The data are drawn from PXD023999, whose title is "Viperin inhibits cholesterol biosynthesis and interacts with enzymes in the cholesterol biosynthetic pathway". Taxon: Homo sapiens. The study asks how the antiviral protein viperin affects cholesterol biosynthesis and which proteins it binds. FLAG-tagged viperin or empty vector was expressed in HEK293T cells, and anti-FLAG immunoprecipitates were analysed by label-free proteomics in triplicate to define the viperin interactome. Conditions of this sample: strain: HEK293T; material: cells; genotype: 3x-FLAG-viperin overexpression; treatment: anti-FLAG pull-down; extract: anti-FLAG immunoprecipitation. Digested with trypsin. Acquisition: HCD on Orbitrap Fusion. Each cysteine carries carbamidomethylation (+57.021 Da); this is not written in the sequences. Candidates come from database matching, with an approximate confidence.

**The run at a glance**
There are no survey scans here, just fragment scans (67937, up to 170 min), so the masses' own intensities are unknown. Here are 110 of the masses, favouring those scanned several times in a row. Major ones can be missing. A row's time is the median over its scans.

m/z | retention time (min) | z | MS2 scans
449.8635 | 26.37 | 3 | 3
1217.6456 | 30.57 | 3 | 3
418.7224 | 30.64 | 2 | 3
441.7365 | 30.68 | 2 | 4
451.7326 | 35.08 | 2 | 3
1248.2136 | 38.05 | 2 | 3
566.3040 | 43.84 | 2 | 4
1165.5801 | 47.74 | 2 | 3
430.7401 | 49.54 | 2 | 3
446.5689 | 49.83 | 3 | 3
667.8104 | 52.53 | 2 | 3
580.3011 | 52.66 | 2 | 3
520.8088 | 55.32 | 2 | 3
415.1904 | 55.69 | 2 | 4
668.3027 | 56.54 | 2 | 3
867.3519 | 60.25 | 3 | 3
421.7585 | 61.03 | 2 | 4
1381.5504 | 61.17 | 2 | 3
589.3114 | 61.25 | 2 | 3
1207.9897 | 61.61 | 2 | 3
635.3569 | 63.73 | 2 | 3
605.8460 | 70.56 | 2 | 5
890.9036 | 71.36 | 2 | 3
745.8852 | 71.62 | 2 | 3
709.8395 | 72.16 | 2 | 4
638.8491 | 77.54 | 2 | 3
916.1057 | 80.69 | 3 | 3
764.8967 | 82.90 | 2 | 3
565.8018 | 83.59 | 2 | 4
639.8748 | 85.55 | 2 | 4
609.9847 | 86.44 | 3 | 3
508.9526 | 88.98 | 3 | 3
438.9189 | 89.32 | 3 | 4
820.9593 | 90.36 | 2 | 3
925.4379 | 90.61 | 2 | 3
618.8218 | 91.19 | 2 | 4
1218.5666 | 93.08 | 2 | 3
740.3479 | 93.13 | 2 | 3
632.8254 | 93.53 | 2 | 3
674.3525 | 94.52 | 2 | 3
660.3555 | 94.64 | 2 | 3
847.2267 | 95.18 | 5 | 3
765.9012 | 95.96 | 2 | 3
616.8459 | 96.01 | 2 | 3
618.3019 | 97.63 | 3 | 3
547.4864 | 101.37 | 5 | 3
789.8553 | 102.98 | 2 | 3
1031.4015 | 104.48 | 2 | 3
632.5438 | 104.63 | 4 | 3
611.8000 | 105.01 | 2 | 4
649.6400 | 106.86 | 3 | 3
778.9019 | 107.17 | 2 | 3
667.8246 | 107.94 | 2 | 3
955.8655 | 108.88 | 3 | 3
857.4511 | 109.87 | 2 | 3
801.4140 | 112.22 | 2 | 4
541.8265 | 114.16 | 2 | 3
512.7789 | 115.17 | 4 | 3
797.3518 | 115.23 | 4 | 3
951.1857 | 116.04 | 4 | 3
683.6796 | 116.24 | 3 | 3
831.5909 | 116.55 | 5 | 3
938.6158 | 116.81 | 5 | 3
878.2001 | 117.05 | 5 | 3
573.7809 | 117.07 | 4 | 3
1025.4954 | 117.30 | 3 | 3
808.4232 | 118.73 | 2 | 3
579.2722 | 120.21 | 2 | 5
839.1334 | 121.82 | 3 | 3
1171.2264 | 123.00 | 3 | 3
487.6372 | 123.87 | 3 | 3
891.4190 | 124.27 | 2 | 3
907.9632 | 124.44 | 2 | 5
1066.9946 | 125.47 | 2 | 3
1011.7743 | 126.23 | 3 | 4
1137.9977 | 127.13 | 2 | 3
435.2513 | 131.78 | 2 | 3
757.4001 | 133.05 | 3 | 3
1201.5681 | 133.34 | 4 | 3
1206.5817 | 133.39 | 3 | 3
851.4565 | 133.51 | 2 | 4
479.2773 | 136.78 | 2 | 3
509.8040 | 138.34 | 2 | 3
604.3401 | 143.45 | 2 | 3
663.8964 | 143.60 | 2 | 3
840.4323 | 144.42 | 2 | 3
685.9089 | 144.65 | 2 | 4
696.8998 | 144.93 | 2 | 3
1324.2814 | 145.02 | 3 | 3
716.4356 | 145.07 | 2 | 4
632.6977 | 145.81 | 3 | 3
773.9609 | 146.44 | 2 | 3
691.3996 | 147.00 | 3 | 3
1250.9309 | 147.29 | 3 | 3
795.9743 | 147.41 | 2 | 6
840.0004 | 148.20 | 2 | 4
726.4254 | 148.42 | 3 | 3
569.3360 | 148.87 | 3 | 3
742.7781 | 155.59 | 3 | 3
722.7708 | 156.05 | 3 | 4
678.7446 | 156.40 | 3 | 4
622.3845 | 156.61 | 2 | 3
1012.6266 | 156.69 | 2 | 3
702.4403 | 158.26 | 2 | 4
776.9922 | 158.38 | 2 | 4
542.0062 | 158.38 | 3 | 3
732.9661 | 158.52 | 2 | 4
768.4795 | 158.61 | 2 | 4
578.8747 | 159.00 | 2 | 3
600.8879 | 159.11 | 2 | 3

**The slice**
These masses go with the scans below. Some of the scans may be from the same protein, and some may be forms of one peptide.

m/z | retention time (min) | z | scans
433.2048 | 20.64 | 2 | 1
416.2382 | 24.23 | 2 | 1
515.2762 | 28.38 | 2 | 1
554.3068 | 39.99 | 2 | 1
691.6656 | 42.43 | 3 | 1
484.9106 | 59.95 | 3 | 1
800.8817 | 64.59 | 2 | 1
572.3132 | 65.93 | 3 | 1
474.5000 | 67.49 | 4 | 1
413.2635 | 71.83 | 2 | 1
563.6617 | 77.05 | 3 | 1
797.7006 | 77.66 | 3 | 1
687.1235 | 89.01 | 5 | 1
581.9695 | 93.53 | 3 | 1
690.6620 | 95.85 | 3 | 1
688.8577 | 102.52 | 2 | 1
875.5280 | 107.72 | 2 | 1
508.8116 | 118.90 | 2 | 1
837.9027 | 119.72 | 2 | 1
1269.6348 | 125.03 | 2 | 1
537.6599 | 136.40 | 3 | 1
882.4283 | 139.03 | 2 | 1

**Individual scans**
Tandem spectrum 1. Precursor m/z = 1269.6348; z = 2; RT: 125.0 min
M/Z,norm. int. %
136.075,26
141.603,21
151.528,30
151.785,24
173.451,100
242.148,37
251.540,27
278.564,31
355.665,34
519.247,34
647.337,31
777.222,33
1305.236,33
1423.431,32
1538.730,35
Putative IDs:
1. LQQELEFLEVQEEYIKDEQK, uncertain, 60%
Source protein: 26S proteasome regulatory subunit 6B (PSMC4, P43686), if the peptide is right
Fragment annotation: b2 (242.15); y4 (519.25); y5 (647.34); Y immonium (136.08)

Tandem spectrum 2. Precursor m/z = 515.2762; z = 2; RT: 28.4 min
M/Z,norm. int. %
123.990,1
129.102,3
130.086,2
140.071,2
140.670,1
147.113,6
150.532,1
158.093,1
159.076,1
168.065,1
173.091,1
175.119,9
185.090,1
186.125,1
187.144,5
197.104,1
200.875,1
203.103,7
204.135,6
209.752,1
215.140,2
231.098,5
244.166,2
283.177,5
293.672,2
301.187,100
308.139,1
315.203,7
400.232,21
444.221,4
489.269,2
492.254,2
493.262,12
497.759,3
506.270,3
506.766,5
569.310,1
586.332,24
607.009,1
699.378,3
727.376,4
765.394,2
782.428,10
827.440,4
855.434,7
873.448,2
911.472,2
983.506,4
Putative IDs:
1. TEGRPSVQR, probable, 90%
Source protein: Angiomotin (AMOT, Q4VCS5)
Fragment annotation: y5 (586.33); y7^2 (400.23); y7-NH3 (782.43); y1 (175.12); b8 (855.43); a2 (203.10); parent-NH3^2 (506.77); b2 (231.10); b4 (444.22); b7 (727.38); a8 (827.44); a7 (699.38); parent-H2O^2 (506.27); y5^2 (293.67); y8-NH3 (911.47); y5-NH3 (569.31); y1-NH3 (158.09)

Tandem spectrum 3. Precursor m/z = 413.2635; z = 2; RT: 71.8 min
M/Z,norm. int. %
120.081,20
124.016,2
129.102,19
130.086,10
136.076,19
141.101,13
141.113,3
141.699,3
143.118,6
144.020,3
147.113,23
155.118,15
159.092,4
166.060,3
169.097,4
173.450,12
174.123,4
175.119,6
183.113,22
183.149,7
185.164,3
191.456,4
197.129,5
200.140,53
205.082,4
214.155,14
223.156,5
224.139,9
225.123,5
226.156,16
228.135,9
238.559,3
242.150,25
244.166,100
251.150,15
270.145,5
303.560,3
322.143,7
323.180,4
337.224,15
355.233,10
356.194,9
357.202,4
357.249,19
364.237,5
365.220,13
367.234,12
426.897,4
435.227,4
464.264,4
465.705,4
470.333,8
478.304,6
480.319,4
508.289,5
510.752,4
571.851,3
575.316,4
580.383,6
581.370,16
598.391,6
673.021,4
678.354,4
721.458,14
Putative IDs:
1. NLQILPK, secure, 98%
Source protein: Eukaryotic translation initiation factor 3 subunit D (EIF3D, O15371)
Fragment annotation: y2 (244.17); a2 (200.14); y1 (147.11); y3 (357.25); y1-H2O (129.10); y2-H2O (226.16); y5-NH3 (581.37); y1-NH3 (130.09); int LQI (355.23); b3 (356.19); b2 (228.14); y4 (470.33); y5 (598.39)

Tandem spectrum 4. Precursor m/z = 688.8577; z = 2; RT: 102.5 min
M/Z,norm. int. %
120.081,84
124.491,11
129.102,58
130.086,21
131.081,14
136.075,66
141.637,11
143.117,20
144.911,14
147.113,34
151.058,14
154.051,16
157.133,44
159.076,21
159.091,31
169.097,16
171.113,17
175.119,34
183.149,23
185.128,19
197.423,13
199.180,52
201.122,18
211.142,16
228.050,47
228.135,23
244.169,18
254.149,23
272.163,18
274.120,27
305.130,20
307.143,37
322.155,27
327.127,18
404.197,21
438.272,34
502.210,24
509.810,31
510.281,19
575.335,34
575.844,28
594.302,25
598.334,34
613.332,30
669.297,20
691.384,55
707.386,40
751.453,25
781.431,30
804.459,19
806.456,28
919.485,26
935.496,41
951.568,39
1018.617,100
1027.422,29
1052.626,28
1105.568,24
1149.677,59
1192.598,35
Putative IDs:
1. LASADDIGTLICK, secure, 99%
Source protein: Nucleosome-remodeling factor subunit BPTF (BPTF, Q12830)
Fragment annotation: y1-H2O (129.10); y6 (691.38); a2 (157.13); y2 (307.14); y11 (1192.60); y1 (147.11); y8 (919.49); y10 (1105.57); b3-H2O (254.15); y1-NH3 (130.09); b2 (185.13); y7 (804.46); b3 (272.16); a3 (244.17)

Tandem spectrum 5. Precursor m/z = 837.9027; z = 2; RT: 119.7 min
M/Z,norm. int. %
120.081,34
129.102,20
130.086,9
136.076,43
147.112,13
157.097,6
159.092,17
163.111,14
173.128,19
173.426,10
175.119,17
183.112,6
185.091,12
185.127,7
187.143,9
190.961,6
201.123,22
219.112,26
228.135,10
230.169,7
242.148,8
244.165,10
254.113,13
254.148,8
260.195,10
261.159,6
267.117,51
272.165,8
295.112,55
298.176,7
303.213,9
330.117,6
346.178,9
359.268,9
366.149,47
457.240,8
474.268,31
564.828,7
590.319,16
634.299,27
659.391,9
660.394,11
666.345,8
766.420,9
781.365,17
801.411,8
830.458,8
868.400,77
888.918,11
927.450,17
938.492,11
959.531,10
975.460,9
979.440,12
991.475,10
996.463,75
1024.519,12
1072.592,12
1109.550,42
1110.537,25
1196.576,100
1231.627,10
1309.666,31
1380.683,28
Putative IDs:
1. YMALSLQSFCPTTR, secure, 99%
Source protein: AMP deaminase 2 (AMPD2, Q01433)
Fragment annotation: y10 (1196.58); y7 (868.40); y8 (996.46); b2 (295.11); a2 (267.12); b3 (366.15); Y immonium (136.08); y9 (1109.55); F immonium (120.08); y4 (474.27); y11 (1309.67); y12 (1380.68); y5 (634.30); int LS (201.12); int LS-CO (173.13); y6 (781.37); y1 (175.12); y8-NH3 (979.44); y4-NH3 (457.24); int AL (185.13); int LS-H2O (183.11)

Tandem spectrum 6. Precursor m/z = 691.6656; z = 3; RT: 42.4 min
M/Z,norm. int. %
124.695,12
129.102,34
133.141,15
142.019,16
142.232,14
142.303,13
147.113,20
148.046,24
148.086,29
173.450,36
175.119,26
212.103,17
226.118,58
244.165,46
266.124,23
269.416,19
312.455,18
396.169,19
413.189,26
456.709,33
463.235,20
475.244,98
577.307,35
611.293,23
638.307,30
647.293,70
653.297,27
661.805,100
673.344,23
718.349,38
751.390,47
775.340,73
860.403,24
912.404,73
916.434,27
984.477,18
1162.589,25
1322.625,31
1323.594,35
Putative IDs:
1. PQQHFLPNQAHQGDHYR, secure, 99%
Source protein: Angiomotin (AMOT, Q4VCS5)
Fragment annotation: y11^2 (661.81); y3 (475.24); y7 (912.40); y5 (647.29); b2 (226.12); b6 (751.39); y12^2 (718.35); y7^2 (456.71); b5 (638.31); y11-NH3^2 (653.30); y1 (175.12); y14^2 (860.40); int QH (266.12); int PN (212.10)

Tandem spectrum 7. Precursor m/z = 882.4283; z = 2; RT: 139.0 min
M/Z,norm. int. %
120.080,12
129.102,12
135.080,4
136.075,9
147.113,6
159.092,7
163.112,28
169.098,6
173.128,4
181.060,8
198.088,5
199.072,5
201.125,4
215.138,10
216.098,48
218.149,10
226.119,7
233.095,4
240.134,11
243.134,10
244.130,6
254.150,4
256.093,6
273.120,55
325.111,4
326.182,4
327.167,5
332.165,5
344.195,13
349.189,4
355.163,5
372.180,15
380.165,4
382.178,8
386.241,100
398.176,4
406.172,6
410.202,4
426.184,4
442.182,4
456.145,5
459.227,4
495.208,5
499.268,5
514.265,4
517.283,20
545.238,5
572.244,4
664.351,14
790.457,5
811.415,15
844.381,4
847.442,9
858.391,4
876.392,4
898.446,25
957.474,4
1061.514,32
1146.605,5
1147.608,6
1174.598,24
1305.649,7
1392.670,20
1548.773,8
Putative IDs:
1. SQGVSMLYSFFMPAAK, secure, 99%
Source protein: Ubiquitin-like modifier-activating enzyme 1 (UBA1, P22314)
Fragment annotation: y4 (386.24); b3 (273.12); b2 (216.10); y9 (1061.51); y8 (898.45); y10 (1174.60); y12 (1392.67); y5 (517.28); y7 (811.42); y6 (664.35); y1-H2O (129.10); F immonium (120.08); int PAA (240.13); y2 (218.15); Y immonium (136.08); int SFF (382.18); y14 (1548.77); int GVS-H2O (226.12); y11 (1305.65); b3-NH3 (256.09); y1 (147.11); int PA (169.10); int GVS (244.13); b2-H2O (198.09); b2-NH3 (199.07); b4-NH3 (355.16); int YSFF (545.24); int SML (332.17); b6-H2O (572.24); int FFM (426.18); b5 (459.23); y2-NH3 (201.13)

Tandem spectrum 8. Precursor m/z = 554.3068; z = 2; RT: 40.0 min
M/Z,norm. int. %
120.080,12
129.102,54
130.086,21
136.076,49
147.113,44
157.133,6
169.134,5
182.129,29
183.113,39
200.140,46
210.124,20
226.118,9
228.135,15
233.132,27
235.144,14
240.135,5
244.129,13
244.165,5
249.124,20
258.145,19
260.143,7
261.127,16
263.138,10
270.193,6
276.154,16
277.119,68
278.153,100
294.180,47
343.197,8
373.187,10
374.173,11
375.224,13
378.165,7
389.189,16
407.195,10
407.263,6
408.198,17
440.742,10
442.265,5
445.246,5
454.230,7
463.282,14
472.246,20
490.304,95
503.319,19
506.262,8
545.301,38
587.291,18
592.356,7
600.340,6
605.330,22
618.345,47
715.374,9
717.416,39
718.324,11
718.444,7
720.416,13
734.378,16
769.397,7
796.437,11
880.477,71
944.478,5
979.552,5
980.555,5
Putative IDs:
1. QVYVDKVEK, secure, 99%
Source protein: Angiomotin (AMOT, Q4VCS5)
Fragment annotation: y7 (880.48); y1-H2O (129.10); Y immonium (136.08); y5 (618.35); a2 (200.14); y1 (147.11); y6 (717.42); parent-H2O^2 (545.30); y1-NH3 (130.09); b8-H2O^2 (472.25); b2-H2O (210.12); y2-H2O (258.15); y4 (503.32); y2 (276.15); b2 (228.14); int VY-CO (235.14); y3 (375.22); int DK (244.13); b3-NH3 (374.17); y7^2 (440.74); int VY (263.14); b3-H2O (373.19); b6-H2O (715.37); int YVDK (506.26); int VDK (343.20); int YVD (378.17); y5-H2O (600.34); int VDKV (442.27); y8+i (980.56); b8-NH3 (944.48); y8 (979.55)

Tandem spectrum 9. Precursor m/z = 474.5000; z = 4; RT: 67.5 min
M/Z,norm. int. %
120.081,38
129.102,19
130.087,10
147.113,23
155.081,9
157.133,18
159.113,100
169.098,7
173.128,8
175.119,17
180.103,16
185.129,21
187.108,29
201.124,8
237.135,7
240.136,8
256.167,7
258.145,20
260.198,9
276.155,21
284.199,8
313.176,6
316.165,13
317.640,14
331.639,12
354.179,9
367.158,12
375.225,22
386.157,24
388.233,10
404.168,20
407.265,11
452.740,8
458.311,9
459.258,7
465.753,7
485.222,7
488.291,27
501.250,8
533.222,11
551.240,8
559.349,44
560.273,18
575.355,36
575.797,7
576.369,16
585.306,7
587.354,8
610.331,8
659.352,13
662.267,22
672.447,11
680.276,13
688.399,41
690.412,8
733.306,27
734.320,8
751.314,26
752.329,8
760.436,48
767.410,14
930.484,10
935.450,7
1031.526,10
Putative IDs:
1. QAESIVVHTYAAHALER, favoured, 80%
Source protein: Exportin-2 (CSE1L, P55060), if the peptide is right
Fragment annotation: y4 (488.29); y1 (175.12); y7 (767.41); y9 (1031.53); y8 (930.48); b6-H2O (610.33); y10-H2O^2 (575.80); y5^2 (313.18)

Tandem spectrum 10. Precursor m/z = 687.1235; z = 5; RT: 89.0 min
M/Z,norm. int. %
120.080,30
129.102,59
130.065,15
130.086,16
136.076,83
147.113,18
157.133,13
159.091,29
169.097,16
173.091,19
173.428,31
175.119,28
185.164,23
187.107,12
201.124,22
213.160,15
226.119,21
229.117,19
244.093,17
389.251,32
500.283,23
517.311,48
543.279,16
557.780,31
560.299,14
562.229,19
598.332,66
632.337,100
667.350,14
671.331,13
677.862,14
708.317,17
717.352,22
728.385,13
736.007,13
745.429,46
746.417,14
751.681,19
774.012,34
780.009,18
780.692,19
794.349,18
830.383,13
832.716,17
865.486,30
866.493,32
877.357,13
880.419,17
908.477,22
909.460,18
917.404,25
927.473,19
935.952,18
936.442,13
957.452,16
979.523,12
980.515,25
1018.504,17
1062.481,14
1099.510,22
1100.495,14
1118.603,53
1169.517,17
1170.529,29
Putative IDs:
1. KVGEEQGQENPPDHDPIHDQSWYLDQTLR, probable, 90%
Source protein: Lysine-specific demethylase 3B (KDM3B, Q7LBC6)
Fragment annotation: y5 (632.34); Y immonium (136.08); y4 (517.31); y6 (745.43); y3 (389.25); W immonium (159.09); y1 (175.12); y4-NH3 (500.28); y7 (908.48); b10 (1099.51); int PPDHD (562.23); b21^3 (780.01); b19^3 (708.32); b21^2 (1169.52); b5 (543.28); y6-NH3 (728.39); b6 (671.33)

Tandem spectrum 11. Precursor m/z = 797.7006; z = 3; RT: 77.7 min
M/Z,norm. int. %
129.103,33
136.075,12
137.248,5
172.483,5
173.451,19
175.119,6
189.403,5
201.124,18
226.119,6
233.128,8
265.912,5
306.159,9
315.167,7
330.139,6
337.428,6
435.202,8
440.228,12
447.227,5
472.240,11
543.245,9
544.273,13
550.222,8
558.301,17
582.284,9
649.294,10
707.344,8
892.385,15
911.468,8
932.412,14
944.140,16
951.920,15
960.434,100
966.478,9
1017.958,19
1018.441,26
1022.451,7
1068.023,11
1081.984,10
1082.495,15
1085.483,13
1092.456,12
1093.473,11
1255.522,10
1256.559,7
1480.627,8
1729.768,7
Putative IDs:
1. DIKDPARDPQYAENEVDEMR, secure, 99%
Source protein: Cytoplasmic dynein 2 light intermediate chain 1 (DYNC2LI1, Q8TCX1)
Fragment annotation: y16^2 (960.43); y17^2 (1017.96); a2 (201.12); y7 (892.39); y16-NH3^2 (951.92); y9 (1092.46); Y immonium (136.08); int DPAR (440.23); b4 (472.24); y18^2 (1081.98); y10 (1255.52); y5 (649.29); y2 (306.16); b8 (911.47); y3 (435.20); y12 (1480.63); y4 (550.22); y1 (175.12); int PQ (226.12); b8-H2O^2 (447.23)

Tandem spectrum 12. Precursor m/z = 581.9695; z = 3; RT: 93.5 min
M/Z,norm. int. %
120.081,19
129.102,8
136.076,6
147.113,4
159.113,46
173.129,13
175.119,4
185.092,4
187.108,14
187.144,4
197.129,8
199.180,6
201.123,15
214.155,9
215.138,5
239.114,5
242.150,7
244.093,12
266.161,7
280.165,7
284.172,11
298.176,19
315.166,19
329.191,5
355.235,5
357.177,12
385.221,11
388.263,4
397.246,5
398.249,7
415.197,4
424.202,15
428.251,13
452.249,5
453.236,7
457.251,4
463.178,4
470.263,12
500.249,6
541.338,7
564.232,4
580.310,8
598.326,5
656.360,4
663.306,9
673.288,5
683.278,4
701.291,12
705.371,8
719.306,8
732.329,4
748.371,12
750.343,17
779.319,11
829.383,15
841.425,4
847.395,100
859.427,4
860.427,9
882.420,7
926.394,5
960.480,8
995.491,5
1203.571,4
Putative IDs:
1. SVQLLDQIPSYDTHK, secure, 99%
Source protein: Tuberin (TSC2, P49815)
Fragment annotation: y7 (847.40); a2 (159.11); b3 (315.17); int IPS (298.18); y6 (750.34); y7^2 (424.20); y7-H2O (829.38); b2 (187.11); b4 (428.25); int DQ (244.09); int LDQ (357.18); int QLLD (470.26); int PSYDTH (701.29); y3 (385.22); y2 (284.17); y5 (663.31); int QL-CO (214.16); y1-H2O (129.10); y8 (960.48); int QL (242.15); b5 (541.34); y2-H2O (266.16); int IPS-H2O (280.17); Y immonium (136.08); y4 (500.25); int TH (239.11); int QLL (355.24); y10 (1203.57); y1 (147.11); y7-H2O^2 (415.20); int PS (185.09); b6 (656.36); int PSYDT (564.23); y6-H2O (732.33)

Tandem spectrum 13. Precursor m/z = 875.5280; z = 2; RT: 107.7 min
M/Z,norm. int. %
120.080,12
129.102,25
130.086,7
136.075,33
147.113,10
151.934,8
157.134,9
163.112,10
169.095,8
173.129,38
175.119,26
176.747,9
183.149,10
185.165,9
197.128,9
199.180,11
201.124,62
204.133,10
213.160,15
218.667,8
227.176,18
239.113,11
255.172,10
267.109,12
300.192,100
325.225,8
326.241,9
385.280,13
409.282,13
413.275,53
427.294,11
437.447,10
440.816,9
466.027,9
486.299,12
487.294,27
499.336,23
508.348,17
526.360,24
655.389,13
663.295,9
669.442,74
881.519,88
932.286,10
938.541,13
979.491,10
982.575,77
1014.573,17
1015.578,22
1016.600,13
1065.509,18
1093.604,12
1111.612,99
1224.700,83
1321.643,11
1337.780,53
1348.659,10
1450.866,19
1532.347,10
Putative IDs: no peptide assigned

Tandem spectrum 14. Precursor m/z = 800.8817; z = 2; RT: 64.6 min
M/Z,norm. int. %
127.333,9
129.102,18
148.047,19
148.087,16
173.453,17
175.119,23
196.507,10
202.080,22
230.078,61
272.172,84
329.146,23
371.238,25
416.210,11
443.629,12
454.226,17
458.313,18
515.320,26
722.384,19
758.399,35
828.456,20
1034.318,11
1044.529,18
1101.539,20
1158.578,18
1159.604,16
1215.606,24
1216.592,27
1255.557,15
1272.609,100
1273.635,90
Putative IDs:
1. NDVGGGGSESQELVPR, secure, 99%
Source protein: Smad nuclear-interacting protein 1 (SNIP1, Q8TAD8)
Fragment annotation: y13 (1272.61); y2 (272.17); b2 (230.08); y3 (371.24); y12 (1215.61); b3 (329.15); y1 (175.12); a2 (202.08); y7 (828.46); y10 (1101.54); y11 (1158.58); y9 (1044.53)

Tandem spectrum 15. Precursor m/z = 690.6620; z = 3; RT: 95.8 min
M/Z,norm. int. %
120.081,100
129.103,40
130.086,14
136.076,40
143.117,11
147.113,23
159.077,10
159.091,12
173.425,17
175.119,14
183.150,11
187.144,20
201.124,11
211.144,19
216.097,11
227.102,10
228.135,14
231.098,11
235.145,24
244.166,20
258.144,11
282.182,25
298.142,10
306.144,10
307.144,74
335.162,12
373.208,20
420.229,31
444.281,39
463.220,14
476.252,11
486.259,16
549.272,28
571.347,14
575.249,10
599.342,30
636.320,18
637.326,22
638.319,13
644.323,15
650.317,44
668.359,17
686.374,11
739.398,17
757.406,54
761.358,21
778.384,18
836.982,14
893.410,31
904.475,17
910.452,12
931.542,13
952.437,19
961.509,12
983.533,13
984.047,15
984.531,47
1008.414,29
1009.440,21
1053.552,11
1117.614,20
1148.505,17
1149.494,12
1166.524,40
Putative IDs:
1. KEDLISAFGTDDQTEICK, secure, 99%
Source protein: Ribosome maturation protein SBDS (SBDS, Q9Y3A5)
Fragment annotation: F immonium (120.08); y2 (307.14); b7 (757.41); y5 (650.32); y1-H2O (129.10); y3 (420.23); y7 (893.41); b5 (599.34); y8 (1008.41); y4 (549.27); y1 (147.11); b14^2 (761.36); y6 (778.38); b6-H2O (668.36); b7-H2O (739.40); b8 (904.48); y10-H2O (1148.51); b4 (486.26); y1-NH3 (130.09); a5 (571.35); b9 (961.51); y10-NH3 (1149.49); b2 (258.14); int TE (231.10); b6 (686.37); int IS (201.12); int SAF (306.14); y10-NH3^2 (575.25); int SA (159.08)

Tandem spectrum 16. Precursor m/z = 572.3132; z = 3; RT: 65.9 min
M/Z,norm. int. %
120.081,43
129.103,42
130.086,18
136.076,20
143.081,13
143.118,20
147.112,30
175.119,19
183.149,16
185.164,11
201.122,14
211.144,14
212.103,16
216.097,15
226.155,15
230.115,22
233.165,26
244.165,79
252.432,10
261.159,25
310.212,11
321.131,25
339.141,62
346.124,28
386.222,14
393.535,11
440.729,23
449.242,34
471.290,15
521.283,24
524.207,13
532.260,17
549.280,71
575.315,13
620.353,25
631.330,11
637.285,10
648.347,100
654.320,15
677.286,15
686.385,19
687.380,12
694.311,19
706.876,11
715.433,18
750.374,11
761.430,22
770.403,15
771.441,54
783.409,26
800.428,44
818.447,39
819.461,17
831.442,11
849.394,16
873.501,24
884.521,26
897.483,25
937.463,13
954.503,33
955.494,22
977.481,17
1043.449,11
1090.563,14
Putative IDs:
1. SNHPIVLGPNNTNLPK, secure, 99%
Source protein: Importin-5 (IPO5, O00410)
Fragment annotation: b6 (648.35); y2 (244.17); b5 (549.28); b3 (339.14); y7 (800.43); y1-H2O (129.10); b8 (818.45); y8^2 (449.24); y9 (954.50); y1 (147.11); y7-NH3 (783.41); y8 (897.48); b3-H2O (321.13); a6 (620.35); a5 (521.28); y8-NH3^2 (440.73); b7 (761.43); y6 (686.39); y1-NH3 (130.09); b5-NH3 (532.26); int PN (212.10); int PI-CO (183.15); y4 (471.29); y2-H2O (226.16); int PNNTNL (654.32); int NT (216.10); int PI (211.14); y11-NH3^2 (575.32); y9-NH3 (937.46); int PIV (310.21); b6-NH3 (631.33)

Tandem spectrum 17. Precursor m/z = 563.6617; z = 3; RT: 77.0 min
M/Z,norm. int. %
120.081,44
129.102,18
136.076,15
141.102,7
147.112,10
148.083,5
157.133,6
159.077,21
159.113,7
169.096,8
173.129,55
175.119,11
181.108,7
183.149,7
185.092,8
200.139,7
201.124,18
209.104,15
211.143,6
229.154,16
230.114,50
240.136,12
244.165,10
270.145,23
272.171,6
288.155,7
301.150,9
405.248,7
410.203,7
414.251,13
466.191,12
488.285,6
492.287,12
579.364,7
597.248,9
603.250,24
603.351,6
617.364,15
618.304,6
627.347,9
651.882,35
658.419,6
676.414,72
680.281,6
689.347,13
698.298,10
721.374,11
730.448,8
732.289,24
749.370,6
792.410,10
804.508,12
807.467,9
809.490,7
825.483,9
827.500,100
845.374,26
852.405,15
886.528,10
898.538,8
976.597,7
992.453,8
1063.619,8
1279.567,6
Putative IDs:
1. SLSVPAASTAKPPPLPR, secure, 99%
Source protein: Tuberin (TSC2, P49815)
Fragment annotation: y6 (676.41); a2 (173.13); int AAS (230.11); y13^2 (651.88); b3-H2O (270.15); b2 (201.12); y7 (804.51); int PAA (240.14); y1 (175.12); y10 (1063.62); int PPPL (405.25); y9 (976.60); y5 (579.36); b3 (288.16); y2 (272.17); y12^2 (603.35)

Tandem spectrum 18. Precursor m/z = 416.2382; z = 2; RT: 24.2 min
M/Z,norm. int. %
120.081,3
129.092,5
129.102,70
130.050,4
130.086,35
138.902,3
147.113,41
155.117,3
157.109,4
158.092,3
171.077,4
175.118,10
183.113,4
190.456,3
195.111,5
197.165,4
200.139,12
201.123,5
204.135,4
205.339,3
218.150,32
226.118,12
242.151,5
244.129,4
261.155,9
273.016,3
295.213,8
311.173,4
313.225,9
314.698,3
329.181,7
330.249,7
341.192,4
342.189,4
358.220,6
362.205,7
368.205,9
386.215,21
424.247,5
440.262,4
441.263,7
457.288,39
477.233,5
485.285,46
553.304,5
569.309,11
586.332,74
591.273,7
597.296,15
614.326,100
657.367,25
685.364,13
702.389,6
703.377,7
Putative IDs:
1. KREAEAK, uncertain, 60%
2. RGATVEAK, outside chance, 20%
Fragment annotation for the leading candidate: b5 (614.33); a5 (586.33); y1-H2O (129.10); b4 (485.29); y1 (147.11); a4 (457.29); y1-NH3 (130.09); y2 (218.15); a6 (657.37); b5-NH3 (597.30); b6 (685.36); y2-H2O (200.14); y3-H2O (329.18); y6 (703.38); y2-NH3 (201.12)

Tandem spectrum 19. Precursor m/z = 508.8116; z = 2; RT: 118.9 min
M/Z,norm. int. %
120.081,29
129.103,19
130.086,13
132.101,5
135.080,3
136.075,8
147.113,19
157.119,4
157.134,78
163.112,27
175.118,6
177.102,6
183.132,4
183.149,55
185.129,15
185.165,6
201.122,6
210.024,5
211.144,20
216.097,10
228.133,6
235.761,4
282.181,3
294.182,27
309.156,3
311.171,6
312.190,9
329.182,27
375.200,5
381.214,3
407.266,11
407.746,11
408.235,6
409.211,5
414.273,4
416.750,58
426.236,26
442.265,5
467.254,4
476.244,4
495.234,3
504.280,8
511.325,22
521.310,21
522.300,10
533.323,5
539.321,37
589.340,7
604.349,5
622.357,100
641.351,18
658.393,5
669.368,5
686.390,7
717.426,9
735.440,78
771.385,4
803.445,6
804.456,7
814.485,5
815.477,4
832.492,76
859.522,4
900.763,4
Putative IDs:
1. ALPLTNLFK, secure, 99%
Source protein: Exportin-2 (CSE1L, P55060)
Fragment annotation: y5 (622.36); y6 (735.44); a2 (157.13); y7 (832.49); y7^2 (416.75); int LP-CO (183.15); int PLTNL (539.32); F immonium (120.08); y2 (294.18); int LTN (329.18); int PLTN (426.24); y4 (521.31); int LP (211.14); y1-H2O (129.10); y1 (147.11); b2 (185.13); y1-NH3 (130.09); y3 (407.27); y7-H2O^2 (407.75); int TN (216.10); int PLT (312.19); y6-H2O (717.43); y4-NH3 (504.28); int PLTNLF (686.39); y7-NH3^2 (408.24); int LTN-H2O (311.17); int NL (228.13); int LTNL (442.27); y5-H2O (604.35); int NLF (375.20); y7-H2O (814.49); b3 (282.18)

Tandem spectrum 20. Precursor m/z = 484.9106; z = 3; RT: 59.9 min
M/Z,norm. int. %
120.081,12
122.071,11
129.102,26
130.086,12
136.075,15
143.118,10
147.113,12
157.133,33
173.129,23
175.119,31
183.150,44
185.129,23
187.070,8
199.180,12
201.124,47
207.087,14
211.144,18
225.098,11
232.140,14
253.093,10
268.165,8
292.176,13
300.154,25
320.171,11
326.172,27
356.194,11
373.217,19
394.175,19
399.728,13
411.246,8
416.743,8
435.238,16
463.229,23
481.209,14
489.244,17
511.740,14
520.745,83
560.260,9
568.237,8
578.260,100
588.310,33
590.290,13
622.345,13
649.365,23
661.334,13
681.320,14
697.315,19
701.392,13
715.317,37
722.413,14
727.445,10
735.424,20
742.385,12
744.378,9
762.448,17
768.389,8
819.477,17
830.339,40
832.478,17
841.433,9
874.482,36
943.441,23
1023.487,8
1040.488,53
Putative IDs:
1. IADIPIDHPSCSK, secure, 99%
Source protein: Smad nuclear-interacting protein 1 (SNIP1, Q8TAD8)
Fragment annotation: y5 (578.26); y9^2 (520.75); y9 (1040.49); y7 (830.34); y6 (715.32); a2 (157.13); int DIP (326.17); y1-H2O (129.10); b3 (300.15); b2 (185.13); y8 (943.44); int PIDH (463.23); y6-H2O (697.32); y3 (394.18); y4 (481.21); y9-H2O^2 (511.74); y1-NH3 (130.09); y1 (147.11)

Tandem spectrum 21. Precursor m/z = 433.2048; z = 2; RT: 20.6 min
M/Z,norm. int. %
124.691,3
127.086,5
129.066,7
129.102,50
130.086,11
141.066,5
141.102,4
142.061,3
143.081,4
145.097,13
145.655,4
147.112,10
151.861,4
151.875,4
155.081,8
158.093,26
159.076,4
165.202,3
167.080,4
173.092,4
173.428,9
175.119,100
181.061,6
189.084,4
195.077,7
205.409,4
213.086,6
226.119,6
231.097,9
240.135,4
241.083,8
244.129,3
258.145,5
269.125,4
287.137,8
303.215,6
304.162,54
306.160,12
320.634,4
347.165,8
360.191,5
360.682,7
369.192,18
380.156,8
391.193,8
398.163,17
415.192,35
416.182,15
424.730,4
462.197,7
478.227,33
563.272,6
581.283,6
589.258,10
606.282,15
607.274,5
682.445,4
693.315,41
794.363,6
Putative IDs:
1. ATSQSSER, secure, 99%
Source protein: StAR-related lipid transfer protein 7, mitochondrial (STARD7, Q9NQZ5)
Fragment annotation: y1 (175.12); y2 (304.16); y6 (693.32); y4 (478.23); y1-NH3 (158.09); y5 (606.28); a2 (145.10); y5-NH3 (589.26); y6^2 (347.17); y2-NH3 (287.14); b2-H2O (155.08); y3 (391.19); y7 (794.36); b2 (173.09)

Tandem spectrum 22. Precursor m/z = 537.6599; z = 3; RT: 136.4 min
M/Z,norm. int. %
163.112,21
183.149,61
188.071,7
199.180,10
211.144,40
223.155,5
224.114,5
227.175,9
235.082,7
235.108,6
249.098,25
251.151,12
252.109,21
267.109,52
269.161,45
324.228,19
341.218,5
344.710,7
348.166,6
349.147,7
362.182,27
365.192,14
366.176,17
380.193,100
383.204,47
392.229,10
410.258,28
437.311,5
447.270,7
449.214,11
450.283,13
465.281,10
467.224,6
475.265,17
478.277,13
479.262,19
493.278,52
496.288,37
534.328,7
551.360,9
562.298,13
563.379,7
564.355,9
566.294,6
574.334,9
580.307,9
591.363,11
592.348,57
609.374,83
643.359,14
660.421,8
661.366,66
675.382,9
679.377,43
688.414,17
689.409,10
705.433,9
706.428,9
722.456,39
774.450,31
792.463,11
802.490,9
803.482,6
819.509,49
Putative IDs:
1. EHLLVSIPLLINHL, secure, 99%
Source protein: Exportin-2 (CSE1L, P55060)
Fragment annotation: b3 (380.19); y5 (609.37); b6-H2O (661.37); int IP-CO (183.15); b5 (592.35); b4 (493.28); b2 (267.11); y7 (819.51); y3 (383.20); y2 (269.16); b6 (679.38); int IP (211.14); y6 (722.46); y4 (496.29); b7-H2O (774.45); y7^2 (410.26); b3-H2O (362.18); b2-H2O (249.10); int NH (252.11); y4-NH3 (479.26); int IPL (324.23); b4-H2O (475.27); y3-NH3 (366.18); int PLLINH (688.41); y3-H2O (365.19); y4-H2O (478.28); y2-H2O (251.15); b7 (792.46); a4 (465.28); int LL-CO (199.18); b5-H2O (574.33); y7-NH3 (802.49); int LL (227.18); y6-NH3 (705.43); int NH-CO (224.11); int LIN (341.22); int IPLL (437.31)

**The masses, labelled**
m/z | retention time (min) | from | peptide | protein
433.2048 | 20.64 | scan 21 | ATSQSSER | STARD7
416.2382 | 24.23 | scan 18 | KREAEAK (uncertain) | -
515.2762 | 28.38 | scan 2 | TEGRPSVQR | AMOT
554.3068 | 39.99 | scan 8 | QVYVDKVEK | AMOT
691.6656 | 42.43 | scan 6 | PQQHFLPNQAHQGDHYR | AMOT
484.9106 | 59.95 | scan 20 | IADIPIDHPSCSK | SNIP1
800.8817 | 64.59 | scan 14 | NDVGGGGSESQELVPR | SNIP1
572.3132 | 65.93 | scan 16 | SNHPIVLGPNNTNLPK | IPO5
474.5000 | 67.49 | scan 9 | QAESIVVHTYAAHALER (uncertain) | CSE1L, if the peptide is right
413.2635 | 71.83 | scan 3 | NLQILPK | EIF3D
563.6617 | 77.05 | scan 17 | SLSVPAASTAKPPPLPR | TSC2
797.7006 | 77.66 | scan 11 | DIKDPARDPQYAENEVDEMR | DYNC2LI1
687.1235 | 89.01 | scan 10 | KVGEEQGQENPPDHDPIHDQSWYLDQTLR | KDM3B
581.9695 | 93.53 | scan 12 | SVQLLDQIPSYDTHK | TSC2
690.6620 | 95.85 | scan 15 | KEDLISAFGTDDQTEICK | SBDS
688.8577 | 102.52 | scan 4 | LASADDIGTLICK | BPTF
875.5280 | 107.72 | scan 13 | unassigned | -
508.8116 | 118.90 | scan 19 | ALPLTNLFK | CSE1L
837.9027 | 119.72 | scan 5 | YMALSLQSFCPTTR | AMPD2
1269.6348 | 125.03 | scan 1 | LQQELEFLEVQEEYIKDEQK (uncertain) | PSMC4, if the peptide is right
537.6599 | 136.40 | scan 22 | EHLLVSIPLLINHL | CSE1L
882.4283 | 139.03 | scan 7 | SQGVSMLYSFFMPAAK | UBA1

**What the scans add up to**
- Scans 2, 6 and 8: 3 peptides of Angiomotin (AMOT, Q4VCS5). These scans cover residues 143-151, 352-368 and 597-605 of its 1084 residues.
- Scans 12 and 17: 2 peptides of Tuberin (TSC2, P49815). These scans cover residues 1252-1268 and 1530-1544 of its 1807 residues.
- Scans 14 and 20: 2 peptides of Smad nuclear-interacting protein 1 (SNIP1, Q8TAD8). These scans cover residues 193-208 and 289-301 of its 396 residues.
- Scans 19 and 22: 2 peptides of Exportin-2 (CSE1L, P55060). These scans cover residues 181-189 and 498-511 of its 971 residues. Scan 9 may belong here too.